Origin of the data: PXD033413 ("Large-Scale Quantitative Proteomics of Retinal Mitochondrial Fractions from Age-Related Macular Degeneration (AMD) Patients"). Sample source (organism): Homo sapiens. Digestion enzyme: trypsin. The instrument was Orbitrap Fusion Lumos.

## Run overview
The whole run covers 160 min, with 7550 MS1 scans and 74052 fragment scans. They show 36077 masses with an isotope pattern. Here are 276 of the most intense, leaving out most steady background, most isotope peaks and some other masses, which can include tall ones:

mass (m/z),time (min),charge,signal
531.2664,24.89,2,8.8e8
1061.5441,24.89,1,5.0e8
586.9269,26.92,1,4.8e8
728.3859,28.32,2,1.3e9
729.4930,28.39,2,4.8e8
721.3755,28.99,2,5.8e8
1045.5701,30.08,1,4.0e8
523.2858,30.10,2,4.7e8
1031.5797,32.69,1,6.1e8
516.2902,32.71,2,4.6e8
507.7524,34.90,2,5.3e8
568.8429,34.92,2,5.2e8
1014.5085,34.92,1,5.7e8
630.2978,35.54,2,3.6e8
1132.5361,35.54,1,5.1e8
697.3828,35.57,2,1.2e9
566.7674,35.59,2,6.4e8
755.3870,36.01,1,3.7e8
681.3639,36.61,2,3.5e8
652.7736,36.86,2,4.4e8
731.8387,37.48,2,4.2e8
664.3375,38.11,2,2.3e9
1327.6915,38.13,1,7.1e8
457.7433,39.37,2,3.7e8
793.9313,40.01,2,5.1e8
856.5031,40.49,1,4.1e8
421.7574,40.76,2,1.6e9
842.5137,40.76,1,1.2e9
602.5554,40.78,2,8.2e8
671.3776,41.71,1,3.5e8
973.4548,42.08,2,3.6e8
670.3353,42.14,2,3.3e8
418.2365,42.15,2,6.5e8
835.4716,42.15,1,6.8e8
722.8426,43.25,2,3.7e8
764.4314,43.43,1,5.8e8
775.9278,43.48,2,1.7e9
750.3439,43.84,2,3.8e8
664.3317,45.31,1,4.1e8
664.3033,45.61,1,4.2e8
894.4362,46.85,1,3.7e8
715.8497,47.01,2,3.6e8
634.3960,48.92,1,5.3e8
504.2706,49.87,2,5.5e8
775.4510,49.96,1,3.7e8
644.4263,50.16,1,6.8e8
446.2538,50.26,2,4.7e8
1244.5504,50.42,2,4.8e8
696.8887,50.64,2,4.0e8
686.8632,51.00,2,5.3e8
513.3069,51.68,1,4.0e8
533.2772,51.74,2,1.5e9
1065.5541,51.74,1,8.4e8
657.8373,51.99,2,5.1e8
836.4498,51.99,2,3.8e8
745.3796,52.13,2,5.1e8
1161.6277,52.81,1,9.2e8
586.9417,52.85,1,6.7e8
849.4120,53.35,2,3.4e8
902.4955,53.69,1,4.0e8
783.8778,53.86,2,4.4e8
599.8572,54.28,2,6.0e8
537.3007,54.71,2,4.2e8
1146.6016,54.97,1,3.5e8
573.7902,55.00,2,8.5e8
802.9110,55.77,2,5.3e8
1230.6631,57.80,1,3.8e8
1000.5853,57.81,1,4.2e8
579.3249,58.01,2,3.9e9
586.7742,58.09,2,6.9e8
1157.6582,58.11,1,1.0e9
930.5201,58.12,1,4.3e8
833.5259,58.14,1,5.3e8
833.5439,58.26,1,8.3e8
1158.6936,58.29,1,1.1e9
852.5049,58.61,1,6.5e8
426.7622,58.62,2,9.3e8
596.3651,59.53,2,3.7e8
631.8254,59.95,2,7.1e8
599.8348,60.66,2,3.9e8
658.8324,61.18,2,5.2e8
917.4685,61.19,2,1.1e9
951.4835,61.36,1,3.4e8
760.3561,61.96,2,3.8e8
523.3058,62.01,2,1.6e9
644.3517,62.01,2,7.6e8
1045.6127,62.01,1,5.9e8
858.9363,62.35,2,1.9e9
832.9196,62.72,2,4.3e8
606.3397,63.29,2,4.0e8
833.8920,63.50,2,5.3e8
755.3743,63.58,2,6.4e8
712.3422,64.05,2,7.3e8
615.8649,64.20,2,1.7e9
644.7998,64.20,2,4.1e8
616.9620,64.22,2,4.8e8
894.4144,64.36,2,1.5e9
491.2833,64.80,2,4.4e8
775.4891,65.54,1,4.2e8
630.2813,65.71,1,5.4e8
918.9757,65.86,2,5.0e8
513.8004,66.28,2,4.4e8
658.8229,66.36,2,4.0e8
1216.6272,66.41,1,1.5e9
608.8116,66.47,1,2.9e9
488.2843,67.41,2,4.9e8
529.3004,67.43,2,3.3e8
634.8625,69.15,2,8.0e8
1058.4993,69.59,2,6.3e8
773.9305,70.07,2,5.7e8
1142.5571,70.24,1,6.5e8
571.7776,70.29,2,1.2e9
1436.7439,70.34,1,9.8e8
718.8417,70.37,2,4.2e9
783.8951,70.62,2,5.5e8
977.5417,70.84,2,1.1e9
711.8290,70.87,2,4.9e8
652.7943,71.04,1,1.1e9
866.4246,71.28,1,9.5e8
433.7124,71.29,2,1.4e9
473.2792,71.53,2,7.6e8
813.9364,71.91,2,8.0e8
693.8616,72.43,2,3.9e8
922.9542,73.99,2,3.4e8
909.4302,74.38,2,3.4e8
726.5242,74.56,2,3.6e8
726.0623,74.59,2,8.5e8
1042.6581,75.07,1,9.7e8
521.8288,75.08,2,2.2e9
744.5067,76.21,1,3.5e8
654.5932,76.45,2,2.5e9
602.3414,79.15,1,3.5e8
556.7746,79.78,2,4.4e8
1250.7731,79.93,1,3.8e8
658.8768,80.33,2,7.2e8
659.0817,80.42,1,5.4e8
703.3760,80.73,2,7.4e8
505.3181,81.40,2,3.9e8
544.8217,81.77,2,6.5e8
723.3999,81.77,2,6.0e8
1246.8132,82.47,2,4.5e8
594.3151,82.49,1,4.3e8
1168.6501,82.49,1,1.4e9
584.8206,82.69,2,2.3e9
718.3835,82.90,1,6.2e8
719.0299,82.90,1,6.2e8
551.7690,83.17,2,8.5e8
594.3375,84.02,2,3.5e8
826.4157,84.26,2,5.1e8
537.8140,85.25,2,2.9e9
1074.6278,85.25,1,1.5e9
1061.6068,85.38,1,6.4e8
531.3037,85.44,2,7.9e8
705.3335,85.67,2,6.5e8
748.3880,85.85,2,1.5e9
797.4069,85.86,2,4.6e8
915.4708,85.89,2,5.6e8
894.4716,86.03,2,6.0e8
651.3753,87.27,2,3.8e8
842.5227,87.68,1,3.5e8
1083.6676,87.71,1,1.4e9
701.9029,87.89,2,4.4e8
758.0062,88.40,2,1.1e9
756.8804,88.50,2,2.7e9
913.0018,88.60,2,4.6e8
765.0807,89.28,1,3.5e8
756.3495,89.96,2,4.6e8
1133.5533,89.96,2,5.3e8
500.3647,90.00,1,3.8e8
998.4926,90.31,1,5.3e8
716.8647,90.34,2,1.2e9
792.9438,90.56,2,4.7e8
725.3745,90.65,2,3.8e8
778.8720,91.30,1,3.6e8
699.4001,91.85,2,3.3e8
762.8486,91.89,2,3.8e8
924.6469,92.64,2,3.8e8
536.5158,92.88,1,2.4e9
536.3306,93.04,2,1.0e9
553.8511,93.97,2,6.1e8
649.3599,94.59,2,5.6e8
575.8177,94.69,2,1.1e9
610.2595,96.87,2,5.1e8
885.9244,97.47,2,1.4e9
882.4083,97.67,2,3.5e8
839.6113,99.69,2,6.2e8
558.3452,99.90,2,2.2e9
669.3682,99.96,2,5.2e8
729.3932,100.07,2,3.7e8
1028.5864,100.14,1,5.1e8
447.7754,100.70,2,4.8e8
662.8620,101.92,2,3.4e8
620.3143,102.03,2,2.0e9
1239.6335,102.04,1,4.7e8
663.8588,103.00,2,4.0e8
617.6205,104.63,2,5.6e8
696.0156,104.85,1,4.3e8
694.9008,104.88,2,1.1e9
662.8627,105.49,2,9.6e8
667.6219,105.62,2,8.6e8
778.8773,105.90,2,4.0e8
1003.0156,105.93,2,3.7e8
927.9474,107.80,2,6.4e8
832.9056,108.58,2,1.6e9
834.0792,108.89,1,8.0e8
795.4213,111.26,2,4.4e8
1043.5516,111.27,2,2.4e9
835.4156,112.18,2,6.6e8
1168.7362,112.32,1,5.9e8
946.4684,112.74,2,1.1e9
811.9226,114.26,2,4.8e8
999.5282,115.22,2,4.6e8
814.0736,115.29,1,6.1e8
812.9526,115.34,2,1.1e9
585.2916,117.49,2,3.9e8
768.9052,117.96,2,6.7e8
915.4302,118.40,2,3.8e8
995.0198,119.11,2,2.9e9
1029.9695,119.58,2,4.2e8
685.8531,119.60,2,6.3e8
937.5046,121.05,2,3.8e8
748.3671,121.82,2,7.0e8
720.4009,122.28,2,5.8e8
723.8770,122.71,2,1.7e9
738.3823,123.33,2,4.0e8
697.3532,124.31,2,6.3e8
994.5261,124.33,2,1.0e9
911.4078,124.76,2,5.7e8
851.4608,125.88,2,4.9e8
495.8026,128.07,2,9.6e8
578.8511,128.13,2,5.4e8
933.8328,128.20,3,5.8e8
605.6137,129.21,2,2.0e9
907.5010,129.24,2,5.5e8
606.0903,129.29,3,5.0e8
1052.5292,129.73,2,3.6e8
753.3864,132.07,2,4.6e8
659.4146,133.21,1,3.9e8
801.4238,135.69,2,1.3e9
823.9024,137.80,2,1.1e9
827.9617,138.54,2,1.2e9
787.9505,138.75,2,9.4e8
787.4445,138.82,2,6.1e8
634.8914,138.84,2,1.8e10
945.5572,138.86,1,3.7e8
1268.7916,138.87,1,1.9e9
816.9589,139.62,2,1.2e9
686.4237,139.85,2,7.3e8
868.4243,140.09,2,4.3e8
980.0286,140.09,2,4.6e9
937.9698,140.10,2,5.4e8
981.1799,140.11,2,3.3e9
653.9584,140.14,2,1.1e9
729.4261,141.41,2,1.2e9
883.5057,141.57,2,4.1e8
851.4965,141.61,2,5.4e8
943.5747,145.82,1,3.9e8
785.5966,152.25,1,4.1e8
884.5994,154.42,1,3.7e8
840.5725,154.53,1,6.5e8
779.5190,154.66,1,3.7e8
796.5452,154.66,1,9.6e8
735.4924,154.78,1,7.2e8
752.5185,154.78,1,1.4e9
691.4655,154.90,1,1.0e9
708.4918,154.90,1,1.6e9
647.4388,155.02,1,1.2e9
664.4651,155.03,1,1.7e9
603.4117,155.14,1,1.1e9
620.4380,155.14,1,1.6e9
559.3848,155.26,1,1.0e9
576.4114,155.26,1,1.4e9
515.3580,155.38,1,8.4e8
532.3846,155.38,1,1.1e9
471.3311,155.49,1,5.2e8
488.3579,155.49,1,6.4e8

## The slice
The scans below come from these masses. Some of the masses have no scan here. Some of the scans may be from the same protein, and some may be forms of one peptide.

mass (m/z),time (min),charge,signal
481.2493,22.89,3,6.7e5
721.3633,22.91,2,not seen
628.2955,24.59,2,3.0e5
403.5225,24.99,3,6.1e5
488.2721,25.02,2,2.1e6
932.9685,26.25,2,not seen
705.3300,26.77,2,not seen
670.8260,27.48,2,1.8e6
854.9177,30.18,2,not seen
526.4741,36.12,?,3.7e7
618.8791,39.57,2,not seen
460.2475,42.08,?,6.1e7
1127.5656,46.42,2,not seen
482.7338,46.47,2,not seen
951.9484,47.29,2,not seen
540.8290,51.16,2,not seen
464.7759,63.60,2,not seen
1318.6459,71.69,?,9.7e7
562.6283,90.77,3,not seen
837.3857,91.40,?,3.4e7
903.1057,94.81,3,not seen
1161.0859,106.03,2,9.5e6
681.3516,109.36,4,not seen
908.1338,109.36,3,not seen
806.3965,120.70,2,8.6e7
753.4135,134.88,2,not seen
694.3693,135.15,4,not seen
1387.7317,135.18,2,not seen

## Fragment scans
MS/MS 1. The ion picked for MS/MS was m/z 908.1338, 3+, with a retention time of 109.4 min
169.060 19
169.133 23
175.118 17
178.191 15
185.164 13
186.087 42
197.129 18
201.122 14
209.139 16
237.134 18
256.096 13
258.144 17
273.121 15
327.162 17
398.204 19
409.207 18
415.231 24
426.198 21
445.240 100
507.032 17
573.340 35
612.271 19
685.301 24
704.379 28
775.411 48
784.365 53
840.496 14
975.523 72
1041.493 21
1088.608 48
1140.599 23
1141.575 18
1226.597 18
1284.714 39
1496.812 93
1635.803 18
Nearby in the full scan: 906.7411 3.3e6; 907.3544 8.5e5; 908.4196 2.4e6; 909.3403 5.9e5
Best match: ANSGLSMESIHVPDPVISIAMKPSNK - 90%
From: Elongation factor G, mitochondrial (GFM1, Q96RP9)
Peaks accounted for:
m/z 445.240: y4
m/z 1496.812: y14
m/z 975.523: y9
m/z 1088.608: y10
m/z 775.411: y7
m/z 186.087: b2
m/z 1284.714: y12
m/z 573.340: y5
m/z 704.379: y6
m/z 1140.599: y21++
m/z 169.133: internal-VP-CO
m/z 426.198: b5-NH3
m/z 169.060: b2-NH3
m/z 237.134: internal-HV
m/z 409.207: internal-VPDP
m/z 1226.597: b12
m/z 197.129: internal-VP
m/z 258.144: internal-SGL
m/z 209.139: internal-HV-CO
m/z 273.121: b3
m/z 201.122: internal-LS
m/z 256.096: b3-NH3

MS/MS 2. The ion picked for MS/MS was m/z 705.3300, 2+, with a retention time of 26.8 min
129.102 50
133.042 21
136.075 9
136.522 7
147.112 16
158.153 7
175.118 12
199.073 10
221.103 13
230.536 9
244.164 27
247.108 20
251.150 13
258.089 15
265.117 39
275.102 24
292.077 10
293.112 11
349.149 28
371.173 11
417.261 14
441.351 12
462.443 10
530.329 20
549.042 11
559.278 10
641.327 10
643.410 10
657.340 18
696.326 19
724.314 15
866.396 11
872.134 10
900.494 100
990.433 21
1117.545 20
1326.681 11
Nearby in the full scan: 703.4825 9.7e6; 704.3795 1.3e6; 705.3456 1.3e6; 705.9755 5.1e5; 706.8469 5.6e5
Best match: EYGC[+57.0215]PC[+57.0215]ITGKPK - 99%
From: Elongation factor G, mitochondrial (GFM1, Q96RP9)
Peaks accounted for:
m/z 900.494: y8
m/z 129.102: y1-H2O
m/z 265.117: a2
m/z 244.164: y2
m/z 275.102: b2-H2O
m/z 133.042: immonium C(cam)
m/z 1117.545: y10
m/z 530.329: y5
m/z 696.326: p-H2O++
m/z 657.340: internal-PC[+57.0215]ITGK
m/z 147.112: y1
m/z 258.089: internal-C[+57.0215]P
m/z 371.173: internal-PC[+57.0215]I
m/z 293.112: b2
m/z 559.278: y10++
m/z 643.410: y6
m/z 136.075: immonium Y

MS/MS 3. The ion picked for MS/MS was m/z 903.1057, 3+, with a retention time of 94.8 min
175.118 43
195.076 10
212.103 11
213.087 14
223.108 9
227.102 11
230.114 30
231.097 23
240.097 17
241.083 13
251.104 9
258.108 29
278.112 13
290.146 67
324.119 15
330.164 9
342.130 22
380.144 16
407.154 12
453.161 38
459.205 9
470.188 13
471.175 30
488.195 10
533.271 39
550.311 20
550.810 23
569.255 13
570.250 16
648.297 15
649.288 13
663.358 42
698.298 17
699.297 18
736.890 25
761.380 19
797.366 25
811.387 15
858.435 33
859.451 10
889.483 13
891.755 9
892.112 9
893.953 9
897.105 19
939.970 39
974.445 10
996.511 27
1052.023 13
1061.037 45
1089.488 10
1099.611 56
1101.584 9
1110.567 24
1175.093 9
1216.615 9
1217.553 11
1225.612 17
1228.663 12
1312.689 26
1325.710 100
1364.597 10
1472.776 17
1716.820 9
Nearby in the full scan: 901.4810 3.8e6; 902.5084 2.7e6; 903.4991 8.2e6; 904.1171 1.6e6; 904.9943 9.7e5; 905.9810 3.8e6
Best match: QETEVELYNEFPEPIKLDKN[+0.9840]DR - 99%
From: Ras-related protein Rab-7a (RAB7A, P51149)
Peaks accounted for:
m/z 1325.710: y11
m/z 290.146: y2
m/z 1099.611: y9
m/z 1061.037: y17++
m/z 175.118: y1
m/z 663.358: y11++
m/z 939.970: y15++
m/z 533.271: y4
m/z 858.435: y14++
m/z 230.114: a2
m/z 471.175: b4-NH3
m/z 258.108: b2
m/z 996.511: y16++
m/z 736.890: y12++
m/z 1110.567: y18++
m/z 231.097: internal-ET
m/z 550.810: y9++ 13C
m/z 342.130: b3-NH3
m/z 550.311: y9++
m/z 897.105: p-H2O+++
m/z 761.380: y6
m/z 240.097: b2-H2O
m/z 698.298: b6-H2O
m/z 1225.612: y20++
m/z 1472.776: y12
m/z 570.250: b5-NH3
m/z 648.297: y5
m/z 811.387: b7-H2O
m/z 213.087: internal-ET-H2O
m/z 470.188: b4-H2O
m/z 241.083: b2-NH3
m/z 569.255: b5-H2O
m/z 889.483: y7
m/z 1052.023: y17-H2O++
m/z 278.112: internal-YN
m/z 1228.663: y10
m/z 227.102: internal-PE
m/z 974.445: b8-H2O
m/z 488.195: b4
m/z 1364.597: b11-H2O
m/z 1089.488: b9-NH3
m/z 1216.615: y20-H2O++
m/z 1175.093: y19++

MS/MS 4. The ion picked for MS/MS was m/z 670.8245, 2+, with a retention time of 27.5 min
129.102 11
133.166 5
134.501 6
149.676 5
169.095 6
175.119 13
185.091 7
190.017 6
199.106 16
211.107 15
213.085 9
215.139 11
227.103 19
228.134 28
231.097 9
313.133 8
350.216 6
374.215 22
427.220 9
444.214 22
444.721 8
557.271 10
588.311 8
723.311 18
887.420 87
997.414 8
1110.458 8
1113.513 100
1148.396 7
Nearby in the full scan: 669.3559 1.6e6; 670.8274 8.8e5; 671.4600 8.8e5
Best match: VQPEPSDVDGAAR - 90%
From: Photoreceptor disk component PRCD (PRCD, Q00LT1)
Peaks accounted for:
m/z 1113.513: y11
m/z 887.420: y9
m/z 228.134: b2
m/z 444.214: y9++
m/z 374.215: y4
m/z 227.103: internal-PE
m/z 199.106: internal-PE-CO
m/z 211.107: b2-NH3
m/z 175.119: y1
m/z 588.311: y6
m/z 185.091: internal-PS

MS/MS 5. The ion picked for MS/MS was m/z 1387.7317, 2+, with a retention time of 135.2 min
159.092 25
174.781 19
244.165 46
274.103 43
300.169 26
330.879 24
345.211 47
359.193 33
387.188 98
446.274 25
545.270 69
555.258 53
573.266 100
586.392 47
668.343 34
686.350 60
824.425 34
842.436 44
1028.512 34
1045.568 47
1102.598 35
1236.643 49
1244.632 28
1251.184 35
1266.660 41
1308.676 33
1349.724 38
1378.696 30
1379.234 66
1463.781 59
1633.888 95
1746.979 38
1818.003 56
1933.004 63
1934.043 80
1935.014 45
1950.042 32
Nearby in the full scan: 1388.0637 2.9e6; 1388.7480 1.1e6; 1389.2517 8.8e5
Best match: GTDLWLGVDALGLNIYEKDDKLTPK - 99%
From: Ezrin (EZR, P15311)
Peaks accounted for:
m/z 573.266: b5
m/z 387.188: b4
m/z 1633.888: y14
m/z 545.270: a5
m/z 1379.234: p-NH3++
m/z 1933.004: y17
m/z 686.350: b6
m/z 1463.781: y12
m/z 1818.003: y16
m/z 555.258: b5-H2O
m/z 1236.643: y10
m/z 586.392: y5
m/z 345.211: y3
m/z 244.165: y2
m/z 842.436: b8
m/z 274.103: b3
m/z 1349.724: y11
m/z 1746.979: y15
m/z 1251.184: y22++
m/z 1028.512: b10
m/z 668.343: b6-H2O
m/z 824.425: b8-H2O
m/z 359.193: a4
m/z 1308.676: y23++
m/z 300.169: internal-LW
m/z 159.092: immonium W

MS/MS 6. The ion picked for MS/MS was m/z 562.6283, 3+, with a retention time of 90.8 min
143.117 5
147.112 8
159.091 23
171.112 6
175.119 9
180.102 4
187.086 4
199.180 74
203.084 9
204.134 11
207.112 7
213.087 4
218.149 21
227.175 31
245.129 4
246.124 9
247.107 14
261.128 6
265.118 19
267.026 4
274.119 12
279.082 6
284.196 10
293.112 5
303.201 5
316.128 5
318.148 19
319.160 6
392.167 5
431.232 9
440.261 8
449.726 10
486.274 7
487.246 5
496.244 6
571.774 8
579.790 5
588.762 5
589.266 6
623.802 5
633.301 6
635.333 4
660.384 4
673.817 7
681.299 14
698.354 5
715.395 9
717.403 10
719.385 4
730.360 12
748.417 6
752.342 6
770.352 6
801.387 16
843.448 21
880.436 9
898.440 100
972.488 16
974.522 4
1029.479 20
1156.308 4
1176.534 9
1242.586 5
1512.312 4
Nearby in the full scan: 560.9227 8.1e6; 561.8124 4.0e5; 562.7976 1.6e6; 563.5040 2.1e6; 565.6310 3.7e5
Best match: LILGLM[+15.9949]MPPAHYDAK - 95%
From: Annexin A6 (ANXA6, P08133)
Peaks accounted for:
m/z 898.440: y8
m/z 199.180: a2
m/z 227.175: b2
m/z 218.149: y2
m/z 1029.479: y9
m/z 318.148: internal-GLM[+15.9949]
m/z 801.387: y7
m/z 681.299: internal-PPAHYD
m/z 730.360: y13++
m/z 449.726: y8++
m/z 284.196: internal-ILG
m/z 880.436: y8-H2O
m/z 431.232: internal-LGLM[+15.9949]
m/z 147.112: y1
m/z 673.817: y12++
m/z 171.112: internal-LG
m/z 589.266: y10++ 13C
m/z 633.301: y5
m/z 279.082: internal-M[+15.9949]M
m/z 496.244: y4
m/z 261.128: internal-LM[+15.9949]
m/z 698.354: y13-CH4SO++
m/z 143.117: internal-LG-CO
m/z 588.762: y10++
m/z 392.167: internal-LM[+15.9949]M

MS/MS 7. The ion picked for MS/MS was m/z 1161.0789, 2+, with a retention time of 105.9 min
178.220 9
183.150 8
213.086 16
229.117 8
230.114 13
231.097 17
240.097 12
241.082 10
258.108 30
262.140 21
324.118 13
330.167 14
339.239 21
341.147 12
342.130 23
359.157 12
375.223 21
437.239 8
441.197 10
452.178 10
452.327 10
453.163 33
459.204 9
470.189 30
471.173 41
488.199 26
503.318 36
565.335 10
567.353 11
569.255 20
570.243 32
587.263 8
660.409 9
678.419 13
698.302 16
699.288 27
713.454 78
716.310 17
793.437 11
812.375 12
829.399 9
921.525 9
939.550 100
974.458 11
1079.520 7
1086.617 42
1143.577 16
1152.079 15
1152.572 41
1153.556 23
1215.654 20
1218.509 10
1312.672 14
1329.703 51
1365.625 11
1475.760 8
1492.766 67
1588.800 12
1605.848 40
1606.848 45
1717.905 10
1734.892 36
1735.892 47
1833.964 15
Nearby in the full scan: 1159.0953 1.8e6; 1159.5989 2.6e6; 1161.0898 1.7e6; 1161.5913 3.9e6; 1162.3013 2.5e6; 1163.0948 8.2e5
Compared with scan 3, the neutral mass is about 386.15 Da lighter. The peaks in common include that scan's b2 and b4. Moved by the same mass: scan 3's y5 to 262.140 (y2 here), y6 to 375.223 (y3 here), y9 to 713.454 (y6 here), y11 to 939.550 (y8 here), y12 to 1086.617 (y9 here).
Best match: QETEVELYNEFPEPIKLDK - 99%
From: Ras-related protein Rab-7a (RAB7A, P51149)
Peaks accounted for:
m/z 939.550: y8
m/z 713.454: y6
m/z 1492.766: y12
m/z 1329.703: y11
m/z 1735.892: y14 13C
m/z 1606.848: y13 13C
m/z 1086.617: y9
m/z 1152.572: p-NH3++
m/z 471.173: b4-NH3
m/z 1605.848: y13
m/z 1734.892: y14
m/z 503.318: y4
m/z 570.243: b5-NH3
m/z 470.189: b4-H2O
m/z 258.108: b2
m/z 699.288: b6-NH3
m/z 488.199: b4
m/z 342.130: b3-NH3
m/z 375.223: y3
m/z 262.140: y2
m/z 339.239: internal-PIK
m/z 1215.654: y10
m/z 569.255: b5-H2O
m/z 716.310: b6
m/z 231.097: internal-ET
m/z 213.086: internal-ET-H2O
m/z 698.302: b6-H2O
m/z 1833.964: y15
m/z 1152.079: p-H2O++
m/z 330.167: internal-TEV
m/z 1312.672: y11-NH3
m/z 678.419: internal-PEPIKL
m/z 230.114: a2
m/z 341.147: b3-H2O
m/z 240.097: b2-H2O
m/z 359.157: b3
m/z 567.353: internal-PIKLD
m/z 565.335: internal-PEPIK
m/z 1218.509: b10-NH3
m/z 241.082: b2-NH3
m/z 829.399: b7
m/z 437.239: internal-PEPI
m/z 229.117: internal-EV
m/z 587.263: b5
m/z 1079.520: b18-NH3++

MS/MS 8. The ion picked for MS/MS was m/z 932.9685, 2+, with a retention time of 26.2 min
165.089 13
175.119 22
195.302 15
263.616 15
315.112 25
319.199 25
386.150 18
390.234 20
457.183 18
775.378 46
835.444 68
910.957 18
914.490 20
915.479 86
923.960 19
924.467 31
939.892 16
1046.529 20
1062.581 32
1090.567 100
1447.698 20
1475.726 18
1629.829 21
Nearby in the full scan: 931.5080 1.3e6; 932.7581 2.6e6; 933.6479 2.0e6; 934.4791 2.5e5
Best match: RAPTGPPGTPGTPGC[+57.0215]AATAK - 60%
From: Sphingosine-1-phosphate transporter SPNS2 (SPNS2, Q8IVW8), if the peptide is right
Peaks accounted for:
m/z 1090.567: b12
m/z 915.479: b10-NH3
m/z 835.444: b9
m/z 775.378: y8
m/z 924.467: p-NH3++
m/z 315.112: internal-PGC[+57.0215]
m/z 319.199: y3
m/z 390.234: y4
m/z 914.490: b10-H2O
m/z 923.960: p-H2O++
m/z 386.150: internal-PGC[+57.0215]A

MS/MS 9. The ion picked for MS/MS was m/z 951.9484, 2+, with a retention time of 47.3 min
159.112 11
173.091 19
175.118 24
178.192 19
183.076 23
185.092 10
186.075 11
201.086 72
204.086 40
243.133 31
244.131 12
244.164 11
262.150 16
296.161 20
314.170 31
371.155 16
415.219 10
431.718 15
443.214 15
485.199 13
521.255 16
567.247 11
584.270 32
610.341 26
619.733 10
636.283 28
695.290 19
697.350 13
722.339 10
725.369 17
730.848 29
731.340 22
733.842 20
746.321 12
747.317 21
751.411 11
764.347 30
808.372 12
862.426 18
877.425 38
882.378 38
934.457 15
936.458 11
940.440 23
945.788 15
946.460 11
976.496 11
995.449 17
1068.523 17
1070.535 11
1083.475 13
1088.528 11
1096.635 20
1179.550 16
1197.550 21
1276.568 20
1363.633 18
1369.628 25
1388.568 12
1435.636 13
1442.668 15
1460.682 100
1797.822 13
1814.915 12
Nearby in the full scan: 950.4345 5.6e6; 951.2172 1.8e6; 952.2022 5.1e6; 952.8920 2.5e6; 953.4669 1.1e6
Best match: EALEPSGENVIQN[+0.9840]KESTG - 98%
From: Erlin-1 (ERLIN1, O75477)
Peaks accounted for:
m/z 1460.682: y14
m/z 201.086: b2
m/z 877.425: y8
m/z 584.270: internal-PSGENV
m/z 314.170: b3
m/z 764.347: y7
m/z 730.848: y14++
m/z 636.283: y6
m/z 183.076: b2-H2O
m/z 747.317: y7-NH3
m/z 296.161: b3-H2O
m/z 173.091: a2
m/z 1363.633: y13
m/z 371.155: internal-EPSG
m/z 521.255: y5
m/z 1442.668: y14-H2O
m/z 443.214: b4
m/z 485.199: internal-PSGEN
m/z 976.496: y9
m/z 415.219: a4
m/z 722.339: y14-NH3++

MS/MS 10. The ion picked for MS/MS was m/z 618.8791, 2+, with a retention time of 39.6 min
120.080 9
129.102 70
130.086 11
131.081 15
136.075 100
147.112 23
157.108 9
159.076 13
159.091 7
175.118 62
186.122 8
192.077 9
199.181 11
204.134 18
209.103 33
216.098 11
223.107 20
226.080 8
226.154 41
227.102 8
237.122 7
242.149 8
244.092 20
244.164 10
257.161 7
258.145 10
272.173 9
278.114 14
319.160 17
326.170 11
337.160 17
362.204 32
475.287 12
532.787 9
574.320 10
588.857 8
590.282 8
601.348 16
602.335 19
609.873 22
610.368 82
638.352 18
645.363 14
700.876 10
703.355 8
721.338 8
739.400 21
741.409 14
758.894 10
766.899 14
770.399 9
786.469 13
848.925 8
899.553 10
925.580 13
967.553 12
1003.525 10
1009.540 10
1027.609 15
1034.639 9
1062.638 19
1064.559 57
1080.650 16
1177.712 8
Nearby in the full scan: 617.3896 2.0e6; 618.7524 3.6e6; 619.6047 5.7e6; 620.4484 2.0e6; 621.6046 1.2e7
Best match: RILISLATGHR - 99%
From: Annexin A6 (ANXA6, P08133)
Peaks accounted for:
m/z 610.368: p-NH3++
m/z 175.118: y1
m/z 609.873: p-H2O++
m/z 1062.638: b10
m/z 1080.650: y10
m/z 925.580: b9
m/z 157.108: y1-H2O
m/z 1034.639: a10
Probably co-isolated: ASYNEPKPEVTYISQK (3+), giving y1 147.112, b2 159.076, y3 362.204, y4 475.287, y5 638.352, y6 739.400, y9 1064.559

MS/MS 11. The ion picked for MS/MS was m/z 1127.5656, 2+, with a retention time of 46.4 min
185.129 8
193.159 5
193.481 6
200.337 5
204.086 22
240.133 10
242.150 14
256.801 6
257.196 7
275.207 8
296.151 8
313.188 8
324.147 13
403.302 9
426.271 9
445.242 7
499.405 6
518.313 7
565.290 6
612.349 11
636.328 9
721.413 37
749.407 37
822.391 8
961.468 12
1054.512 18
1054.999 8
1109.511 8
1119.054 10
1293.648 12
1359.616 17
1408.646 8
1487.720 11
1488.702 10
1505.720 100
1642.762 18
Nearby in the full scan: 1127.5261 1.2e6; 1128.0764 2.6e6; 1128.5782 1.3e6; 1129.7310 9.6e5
Best match: LALQWHPDNFQNEEEKKK - 99%
From: DnaJ homolog subfamily C member 3 (DNAJC3, Q13217)
Peaks accounted for:
m/z 1505.720: y12
m/z 749.407: b6
m/z 721.413: a6
m/z 1054.512: b17++
m/z 242.150: internal-LQ
m/z 324.147: internal-WH
m/z 1293.648: y10
m/z 1487.720: y12-H2O
m/z 612.349: b5
m/z 1488.702: y12-NH3
m/z 1119.054: p-NH3++
m/z 426.271: b4
m/z 403.302: y3
m/z 185.129: b2
m/z 313.188: internal-ALQ
m/z 275.207: y2
m/z 296.151: internal-WH-CO
m/z 257.196: y2-H2O
m/z 565.290: internal-LQWH

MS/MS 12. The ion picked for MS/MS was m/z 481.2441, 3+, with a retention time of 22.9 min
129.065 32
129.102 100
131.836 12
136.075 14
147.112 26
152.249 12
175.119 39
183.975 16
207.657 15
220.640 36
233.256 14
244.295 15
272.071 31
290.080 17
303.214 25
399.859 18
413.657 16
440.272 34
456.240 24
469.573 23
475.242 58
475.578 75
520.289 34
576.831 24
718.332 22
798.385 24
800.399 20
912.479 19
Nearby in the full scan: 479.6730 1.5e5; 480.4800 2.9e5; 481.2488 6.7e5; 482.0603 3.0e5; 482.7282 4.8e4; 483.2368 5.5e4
Best match: EC[+57.0215]LKLDQDHKR - 99%
From: DnaJ homolog subfamily C member 3 (DNAJC3, Q13217)
Peaks accounted for:
m/z 475.578: p-H2O+++ 13C
m/z 475.242: p-H2O+++
m/z 175.119: y1
m/z 220.640: y3++
m/z 520.289: y8++
m/z 440.272: y3
m/z 272.071: b2-H2O
m/z 303.214: y2
m/z 456.240: y7++
m/z 798.385: y6
m/z 576.831: y9++
m/z 290.080: b2

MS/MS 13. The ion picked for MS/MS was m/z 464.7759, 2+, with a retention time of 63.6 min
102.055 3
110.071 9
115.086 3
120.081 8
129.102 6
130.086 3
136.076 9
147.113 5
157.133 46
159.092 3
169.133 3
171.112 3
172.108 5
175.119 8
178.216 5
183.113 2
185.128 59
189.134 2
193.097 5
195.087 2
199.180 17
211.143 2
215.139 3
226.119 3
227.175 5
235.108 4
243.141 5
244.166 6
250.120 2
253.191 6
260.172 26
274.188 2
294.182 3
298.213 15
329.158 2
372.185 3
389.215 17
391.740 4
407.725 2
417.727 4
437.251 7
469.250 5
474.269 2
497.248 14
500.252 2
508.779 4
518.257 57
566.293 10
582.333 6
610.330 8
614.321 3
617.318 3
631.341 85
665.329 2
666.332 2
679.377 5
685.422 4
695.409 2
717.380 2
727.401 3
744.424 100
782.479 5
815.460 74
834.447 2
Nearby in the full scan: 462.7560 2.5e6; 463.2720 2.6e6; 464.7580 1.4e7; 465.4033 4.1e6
Best match: IALLEEAR[+14.0157] - 70%; or LALLEEAR[+14.0157] - 20%
From: Ezrin (EZR, P15311) (or a close relative)
Fragments explained for the leading candidate:
m/z 744.424: y6
m/z 631.341: y5
m/z 815.460: y7
m/z 185.128: b2
m/z 518.257: y4
m/z 157.133: a2
m/z 260.172: y2
m/z 199.180: internal-LL-CO
m/z 389.215: y3
m/z 298.213: b3
m/z 227.175: internal-LL
m/z 172.108: y1-NH3
m/z 102.055: immonium E
m/z 727.401: y6-NH3
m/z 372.185: y3-NH3
m/z 500.252: y4-H2O
m/z 189.134: y1

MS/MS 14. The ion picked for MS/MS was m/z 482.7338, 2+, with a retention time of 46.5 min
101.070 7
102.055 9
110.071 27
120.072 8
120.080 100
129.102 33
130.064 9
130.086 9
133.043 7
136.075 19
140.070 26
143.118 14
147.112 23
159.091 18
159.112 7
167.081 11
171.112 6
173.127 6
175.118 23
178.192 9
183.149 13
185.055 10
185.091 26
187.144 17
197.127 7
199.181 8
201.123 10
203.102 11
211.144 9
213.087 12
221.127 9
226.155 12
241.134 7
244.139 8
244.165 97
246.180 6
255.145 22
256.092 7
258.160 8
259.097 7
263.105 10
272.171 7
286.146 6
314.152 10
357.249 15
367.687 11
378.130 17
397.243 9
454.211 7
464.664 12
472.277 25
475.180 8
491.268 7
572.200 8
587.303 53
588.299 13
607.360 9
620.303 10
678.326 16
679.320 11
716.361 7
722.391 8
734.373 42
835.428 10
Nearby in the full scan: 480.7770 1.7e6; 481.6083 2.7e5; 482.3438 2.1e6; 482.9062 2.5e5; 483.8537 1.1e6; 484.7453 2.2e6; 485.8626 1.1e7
Best match: ETFDDLPK - 99%
From: Ras-related protein Rab-12 (RAB12, Q6IQ22)
Peaks accounted for:
m/z 120.080: immonium F
m/z 244.165: y2
m/z 587.303: y5
m/z 734.373: y6
m/z 129.102: y1-H2O
m/z 472.277: y4
m/z 147.112: y1
m/z 378.130: internal-FDD
m/z 357.249: y3
m/z 183.149: internal-LP-CO
m/z 213.087: b2-H2O
m/z 226.155: y2-H2O
m/z 367.687: y6++
m/z 203.102: a2
m/z 835.428: y7
m/z 263.105: internal-FD
m/z 102.055: a1
m/z 130.086: y1-NH3
m/z 211.144: internal-LP
m/z 475.180: b4-H2O
m/z 716.361: y6-H2O

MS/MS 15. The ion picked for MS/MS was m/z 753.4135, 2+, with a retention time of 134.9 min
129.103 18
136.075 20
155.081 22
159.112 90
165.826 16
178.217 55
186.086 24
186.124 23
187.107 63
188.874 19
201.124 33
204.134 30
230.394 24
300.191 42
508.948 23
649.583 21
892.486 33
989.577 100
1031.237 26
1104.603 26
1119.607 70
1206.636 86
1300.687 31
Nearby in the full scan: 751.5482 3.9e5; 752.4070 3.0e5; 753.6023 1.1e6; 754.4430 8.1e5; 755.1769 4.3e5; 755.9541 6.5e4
Best match: SVISGGLDALEFIGK - 90%
From: Protein FAM114A2 (FAM114A2, Q9NRY5)
Peaks accounted for:
m/z 159.112: a2
m/z 1206.636: y12
m/z 1119.607: y11
m/z 187.107: b2
m/z 300.191: b3
m/z 201.124: internal-IS
m/z 892.486: y8
m/z 204.134: y2
m/z 186.124: y2-H2O
m/z 129.103: y1-H2O

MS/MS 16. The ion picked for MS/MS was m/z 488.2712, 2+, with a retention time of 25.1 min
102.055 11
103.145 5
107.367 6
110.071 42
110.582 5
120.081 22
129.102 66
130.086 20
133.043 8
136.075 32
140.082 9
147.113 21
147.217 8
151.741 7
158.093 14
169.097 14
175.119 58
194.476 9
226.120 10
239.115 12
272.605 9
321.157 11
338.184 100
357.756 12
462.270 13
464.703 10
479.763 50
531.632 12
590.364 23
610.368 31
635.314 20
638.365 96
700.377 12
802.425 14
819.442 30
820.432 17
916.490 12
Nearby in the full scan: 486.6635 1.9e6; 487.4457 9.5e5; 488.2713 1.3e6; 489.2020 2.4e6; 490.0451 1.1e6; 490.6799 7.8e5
Best match: RALPAEYR - 95%
From: Serine protease 33 (PRSS33, Q8NF86)
Peaks accounted for:
m/z 338.184: y2
m/z 638.365: b6
m/z 175.119: y1
m/z 479.763: p-NH3++
m/z 136.075: immonium Y
m/z 610.368: a6
m/z 819.442: y7
m/z 635.314: y5
m/z 802.425: y7-NH3
m/z 169.097: internal-PA
m/z 158.093: y1-NH3
m/z 321.157: y2-NH3
m/z 102.055: immonium E

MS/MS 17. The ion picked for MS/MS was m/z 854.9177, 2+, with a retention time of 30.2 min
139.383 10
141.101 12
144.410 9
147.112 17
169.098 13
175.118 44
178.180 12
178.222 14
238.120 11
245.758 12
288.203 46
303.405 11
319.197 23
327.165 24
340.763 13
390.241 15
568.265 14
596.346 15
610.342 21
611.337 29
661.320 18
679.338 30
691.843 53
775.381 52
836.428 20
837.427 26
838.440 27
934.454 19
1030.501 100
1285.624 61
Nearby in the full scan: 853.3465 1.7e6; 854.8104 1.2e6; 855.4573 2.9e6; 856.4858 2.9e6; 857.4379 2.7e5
Best match: APTGPPGTPGTPGC[+57.0215]AATAK - 90%
From: Sphingosine-1-phosphate transporter SPNS2 (SPNS2, Q8IVW8)
Peaks accounted for:
m/z 1030.501: y11
m/z 1285.624: y14
m/z 691.843: y15++
m/z 775.381: y8
m/z 679.338: b8
m/z 327.165: b4
m/z 319.197: y3
m/z 934.454: b11
m/z 661.320: b8-H2O
m/z 147.112: y1
m/z 390.241: y4
m/z 169.098: b2
m/z 141.101: a2

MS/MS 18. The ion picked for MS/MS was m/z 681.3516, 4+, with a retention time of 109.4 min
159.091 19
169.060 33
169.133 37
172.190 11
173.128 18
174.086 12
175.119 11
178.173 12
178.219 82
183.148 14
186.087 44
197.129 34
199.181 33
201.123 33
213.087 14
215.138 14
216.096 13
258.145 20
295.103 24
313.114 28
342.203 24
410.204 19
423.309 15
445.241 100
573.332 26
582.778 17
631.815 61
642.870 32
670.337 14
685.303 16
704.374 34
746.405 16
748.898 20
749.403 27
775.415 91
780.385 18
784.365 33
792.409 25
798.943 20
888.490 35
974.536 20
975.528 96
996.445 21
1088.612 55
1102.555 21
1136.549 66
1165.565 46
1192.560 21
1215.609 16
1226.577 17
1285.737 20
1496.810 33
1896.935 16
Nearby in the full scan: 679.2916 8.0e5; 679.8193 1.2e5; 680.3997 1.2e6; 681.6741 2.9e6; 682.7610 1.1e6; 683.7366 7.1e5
Same neutral mass as scan 1, in a different charge state and at about the same time. Recurring here: scan 1's b12, y4, y5, y6, y7, y9, y10 and y14.
Best match: ANSGLSMESIHVPDPVISIAMKPSNK - 90%
From: Elongation factor G, mitochondrial (GFM1, Q96RP9)
Peaks accounted for:
m/z 445.241: y4
m/z 975.528: y9
m/z 775.415: y7
m/z 1088.612: y10
m/z 186.087: b2
m/z 169.133: internal-VP-CO
m/z 888.490: y8
m/z 197.129: internal-VP
m/z 704.374: y6
m/z 169.060: b2-NH3
m/z 201.123: internal-LS
m/z 1496.810: y14
m/z 642.870: y12++
m/z 313.114: b4-NH3
m/z 749.403: y14++ 13C
m/z 573.332: y5
m/z 792.409: b23+++
m/z 258.145: internal-SGL
m/z 748.898: y14++
m/z 173.128: internal-LS-CO
m/z 1226.577: b12
m/z 213.087: internal-PD

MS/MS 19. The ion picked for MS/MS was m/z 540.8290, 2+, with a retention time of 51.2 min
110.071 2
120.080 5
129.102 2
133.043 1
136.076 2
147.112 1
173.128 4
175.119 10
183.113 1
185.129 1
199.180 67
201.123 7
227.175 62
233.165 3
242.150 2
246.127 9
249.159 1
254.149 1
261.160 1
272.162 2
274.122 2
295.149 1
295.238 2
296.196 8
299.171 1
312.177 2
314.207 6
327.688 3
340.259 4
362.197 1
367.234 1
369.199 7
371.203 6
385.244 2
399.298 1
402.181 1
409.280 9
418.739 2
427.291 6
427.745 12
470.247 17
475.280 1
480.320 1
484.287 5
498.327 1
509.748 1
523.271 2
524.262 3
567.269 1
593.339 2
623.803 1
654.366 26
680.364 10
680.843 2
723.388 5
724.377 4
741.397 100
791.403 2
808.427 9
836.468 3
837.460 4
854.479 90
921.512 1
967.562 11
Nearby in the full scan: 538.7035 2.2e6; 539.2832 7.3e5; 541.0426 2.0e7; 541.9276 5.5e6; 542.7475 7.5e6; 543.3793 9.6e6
Best match: ILISLATGHR - 99%
From: Annexin A6 (ANXA6, P08133)
Peaks accounted for:
m/z 741.397: y7
m/z 854.479: y8
m/z 199.180: a2
m/z 227.175: b2
m/z 654.366: y6
m/z 470.247: y4
m/z 427.745: y8++
m/z 967.562: y9
m/z 175.119: y1
m/z 409.280: b4-H2O
m/z 296.196: internal-LIS-H2O
m/z 369.199: y3
m/z 201.123: internal-IS
m/z 314.207: internal-LIS
m/z 371.203: y7++
m/z 427.291: b4
m/z 723.388: y7-H2O
m/z 484.287: y9++
m/z 837.460: y8-NH3
m/z 724.377: y7-NH3
m/z 173.128: internal-IS-CO
m/z 340.259: b3
m/z 836.468: y8-H2O
m/z 327.688: y6++
m/z 523.271: y5-H2O
m/z 312.177: y2
m/z 110.071: immonium H
m/z 385.244: internal-ISLA
m/z 418.739: y8-H2O++
m/z 272.162: internal-SLA
m/z 183.113: internal-IS-H2O
m/z 362.197: y7-H2O++
m/z 399.298: a4
m/z 185.129: internal-LA
m/z 254.149: internal-SLA-H2O
m/z 295.149: y2-NH3
m/z 475.280: y9-H2O++

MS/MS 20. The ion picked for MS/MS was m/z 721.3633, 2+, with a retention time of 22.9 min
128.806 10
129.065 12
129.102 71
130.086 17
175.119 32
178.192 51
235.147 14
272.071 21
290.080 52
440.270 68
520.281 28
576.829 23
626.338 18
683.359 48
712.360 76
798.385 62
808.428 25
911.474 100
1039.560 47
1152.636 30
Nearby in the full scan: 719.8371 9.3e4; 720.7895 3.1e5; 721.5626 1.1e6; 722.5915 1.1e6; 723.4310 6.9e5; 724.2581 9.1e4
Same neutral mass as scan 12, in a different charge state and at about the same time. The peaks in common include scan 12's b2, y1, y3, y6, y8++ and y9++.
Best match: EC[+57.0215]LKLDQDHKR - 99%
From: DnaJ homolog subfamily C member 3 (DNAJC3, Q13217)
Peaks accounted for:
m/z 911.474: y7
m/z 712.360: p-H2O++
m/z 440.270: y3
m/z 798.385: y6
m/z 290.080: b2
m/z 683.359: y5
m/z 1039.560: y8
m/z 175.119: y1
m/z 1152.636: y9
m/z 520.281: y8++
m/z 576.829: y9++
m/z 272.071: b2-H2O
m/z 626.338: b5-H2O

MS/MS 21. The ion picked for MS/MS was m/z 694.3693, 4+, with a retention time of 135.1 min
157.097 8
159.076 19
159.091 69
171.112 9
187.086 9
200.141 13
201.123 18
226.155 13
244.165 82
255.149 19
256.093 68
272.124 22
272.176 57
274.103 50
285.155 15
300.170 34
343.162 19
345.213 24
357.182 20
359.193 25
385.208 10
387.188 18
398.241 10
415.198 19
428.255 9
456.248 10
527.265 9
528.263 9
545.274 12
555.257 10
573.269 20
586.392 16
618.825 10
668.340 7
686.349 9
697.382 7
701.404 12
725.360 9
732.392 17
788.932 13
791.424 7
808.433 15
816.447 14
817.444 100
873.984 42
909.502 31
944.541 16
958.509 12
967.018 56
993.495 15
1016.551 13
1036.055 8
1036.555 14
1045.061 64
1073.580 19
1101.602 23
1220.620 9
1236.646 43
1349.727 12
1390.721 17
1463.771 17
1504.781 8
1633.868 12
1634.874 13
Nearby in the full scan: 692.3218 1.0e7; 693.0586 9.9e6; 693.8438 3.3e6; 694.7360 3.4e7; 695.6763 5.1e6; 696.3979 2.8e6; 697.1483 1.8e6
Same neutral mass as scan 5, at another charge and at about the same time. Shared peaks include scan 5's b6, y2, y3, y5, y10, y11, y12 and y14.
Best match: GTDLWLGVDALGLNIYEKDDKLTPK - 99%
From: Ezrin (EZR, P15311)
Peaks accounted for:
m/z 817.444: y14++
m/z 244.165: y2
m/z 159.091: immonium W
m/z 256.093: b3-H2O
m/z 1045.061: y19++
m/z 272.176: internal-LW-CO
m/z 967.018: y17++
m/z 274.103: b3
m/z 1236.646: y10
m/z 873.984: y15++
m/z 300.170: internal-LW
m/z 909.502: y16++
m/z 359.193: a4
m/z 345.213: y3
m/z 1101.602: y20++
m/z 272.124: internal-GVD
m/z 573.269: b5
m/z 1073.580: y9
m/z 159.076: b2
m/z 343.162: internal-GVDA
m/z 415.198: internal-DLW
m/z 387.188: b4
m/z 1463.771: y12
m/z 732.392: y12++
m/z 944.541: y8
m/z 586.392: y5
m/z 808.433: y14-H2O++
m/z 285.155: internal-GLN
m/z 816.447: y7
m/z 1036.555: y19-NH3++
m/z 1634.874: y14 13C
m/z 226.155: y2-H2O
m/z 1016.551: y18++
m/z 788.932: y13++
m/z 545.274: a5
m/z 958.509: y17-NH3++
m/z 1349.727: y11
m/z 1633.868: y14
m/z 555.257: b5-H2O
m/z 618.825: y10++
m/z 398.241: internal-LGLN
m/z 385.208: internal-LGVD
m/z 686.349: b6
m/z 725.360: b7-H2O
m/z 171.112: internal-LG
m/z 157.097: internal-GV
m/z 1036.055: y19-H2O++
m/z 668.340: b6-H2O

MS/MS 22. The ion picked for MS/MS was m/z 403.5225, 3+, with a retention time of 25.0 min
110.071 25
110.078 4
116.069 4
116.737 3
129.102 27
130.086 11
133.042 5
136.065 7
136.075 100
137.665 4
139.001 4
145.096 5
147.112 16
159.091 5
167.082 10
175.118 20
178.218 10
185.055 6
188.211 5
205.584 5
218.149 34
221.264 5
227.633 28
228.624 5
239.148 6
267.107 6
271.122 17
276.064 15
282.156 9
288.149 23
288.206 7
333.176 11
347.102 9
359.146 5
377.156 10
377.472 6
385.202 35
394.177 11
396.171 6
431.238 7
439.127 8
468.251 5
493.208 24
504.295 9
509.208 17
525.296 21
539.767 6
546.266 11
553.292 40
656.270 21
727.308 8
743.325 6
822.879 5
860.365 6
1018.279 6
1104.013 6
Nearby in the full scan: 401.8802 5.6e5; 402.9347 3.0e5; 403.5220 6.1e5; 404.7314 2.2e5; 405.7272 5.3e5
Best match: MRPPAYC[+57.0215]DAK - 99%
From: Annexin A6 (ANXA6, P08133)
Peaks accounted for:
m/z 136.075: immonium Y
m/z 553.292: b5
m/z 385.202: b3
m/z 218.149: y2
m/z 129.102: y1-H2O
m/z 493.208: y4
m/z 288.149: b2
m/z 656.270: y5
m/z 525.296: a5
m/z 271.122: b2-NH3
m/z 147.112: y1
m/z 276.064: internal-C[+57.0215]D
m/z 333.176: y3
m/z 130.086: y1-NH3
m/z 347.102: internal-C[+57.0215]DA
m/z 439.127: internal-YC[+57.0215]D
m/z 727.308: y6
m/z 136.065: b2-NH3++
m/z 133.042: immonium C(cam)

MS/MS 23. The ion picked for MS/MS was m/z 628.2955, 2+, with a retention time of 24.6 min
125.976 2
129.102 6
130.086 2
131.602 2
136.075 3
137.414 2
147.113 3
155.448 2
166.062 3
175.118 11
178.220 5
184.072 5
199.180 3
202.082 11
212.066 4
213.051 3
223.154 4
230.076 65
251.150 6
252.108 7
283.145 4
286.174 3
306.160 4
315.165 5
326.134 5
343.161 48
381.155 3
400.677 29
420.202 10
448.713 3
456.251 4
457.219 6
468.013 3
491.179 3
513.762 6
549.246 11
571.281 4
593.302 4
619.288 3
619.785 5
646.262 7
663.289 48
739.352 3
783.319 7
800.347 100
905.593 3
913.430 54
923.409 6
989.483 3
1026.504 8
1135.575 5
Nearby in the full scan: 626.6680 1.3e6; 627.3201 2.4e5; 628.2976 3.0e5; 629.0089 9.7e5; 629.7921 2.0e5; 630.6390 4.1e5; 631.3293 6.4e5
Best match: NDIIHNENMR - 99%
From: Ezrin (EZR, P15311)
Peaks accounted for:
m/z 800.347: y6
m/z 230.076: b2
m/z 913.430: y7
m/z 343.161: b3
m/z 663.289: y5
m/z 400.677: y6++
m/z 202.082: a2
m/z 175.118: y1
m/z 549.246: y4
m/z 420.202: y3
m/z 783.319: y6-NH3
m/z 252.108: internal-HN
m/z 646.262: y5-NH3
m/z 513.762: y8++
m/z 457.219: y7++
m/z 251.150: internal-IH
m/z 315.165: a3
m/z 619.785: p-NH3++
m/z 326.134: b3-NH3
m/z 306.160: y2
m/z 212.066: b2-H2O
m/z 593.302: b5
m/z 223.154: internal-IH-CO
m/z 213.051: b2-NH3
m/z 619.288: p-H2O++

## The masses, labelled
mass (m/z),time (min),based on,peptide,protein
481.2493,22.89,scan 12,EC[+57.0215]LKLDQDHKR,DNAJC3
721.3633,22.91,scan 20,EC[+57.0215]LKLDQDHKR,DNAJC3
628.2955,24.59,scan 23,NDIIHNENMR,EZR
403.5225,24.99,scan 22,MRPPAYC[+57.0215]DAK,ANXA6
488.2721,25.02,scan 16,RALPAEYR,PRSS33
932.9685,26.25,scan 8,RAPTGPPGTPGTPGC[+57.0215]AATAK (uncertain),"SPNS2, if the peptide is right"
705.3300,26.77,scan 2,EYGC[+57.0215]PC[+57.0215]ITGKPK,GFM1
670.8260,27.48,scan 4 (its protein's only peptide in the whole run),VQPEPSDVDGAAR,PRCD (rests on one peptide)
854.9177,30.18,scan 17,APTGPPGTPGTPGC[+57.0215]AATAK,SPNS2
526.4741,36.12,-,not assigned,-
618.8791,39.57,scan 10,RILISLATGHR,ANXA6
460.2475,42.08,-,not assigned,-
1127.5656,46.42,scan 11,LALQWHPDNFQNEEEKKK,DNAJC3
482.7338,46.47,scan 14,ETFDDLPK,RAB12
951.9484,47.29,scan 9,EALEPSGENVIQN[+0.9840]KESTG,ERLIN1
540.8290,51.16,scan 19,ILISLATGHR,ANXA6
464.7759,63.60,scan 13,IALLEEAR[+14.0157] (I or L uncertain),EZR (or a close relative)
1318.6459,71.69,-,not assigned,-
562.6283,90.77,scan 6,LILGLM[+15.9949]MPPAHYDAK,ANXA6
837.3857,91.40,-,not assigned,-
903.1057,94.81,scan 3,QETEVELYNEFPEPIKLDKN[+0.9840]DR,RAB7A
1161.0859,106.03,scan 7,QETEVELYNEFPEPIKLDK,RAB7A
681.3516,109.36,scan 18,ANSGLSMESIHVPDPVISIAMKPSNK,GFM1
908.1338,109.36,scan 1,ANSGLSMESIHVPDPVISIAMKPSNK,GFM1
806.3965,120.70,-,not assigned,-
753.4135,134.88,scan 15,SVISGGLDALEFIGK,FAM114A2
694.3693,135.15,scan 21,GTDLWLGVDALGLNIYEKDDKLTPK,EZR
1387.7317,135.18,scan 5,GTDLWLGVDALGLNIYEKDDKLTPK,EZR

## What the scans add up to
- Scans 1, 2 and 18: 2 peptides of Elongation factor G, mitochondrial (GFM1, Q96RP9). These scans cover residues 435-460 and 511-522 of its 751 residues.
- Scans 3 and 7: 2 peptides of Ras-related protein Rab-7a (RAB7A, P51149). These scans cover residues 176-197 of its 207 residues.
- Scans 5, 13, 21 and 23: 3 peptides of Ezrin (EZR, P15311). These scans cover residues 213-237, 428-435 and 550-559 of its 586 residues. 1 of the peptides could also come from a close relative.
- Scans 6, 10, 19 and 22: 4 peptides of Annexin A6 (ANXA6, P08133). These scans cover residues 90-99, 428-442 and 499-509 of its 673 residues.
- Scans 11, 12 and 20: 2 peptides of DnaJ homolog subfamily C member 3 (DNAJC3, Q13217). These scans cover residues 247-257 and 417-434 of its 504 residues.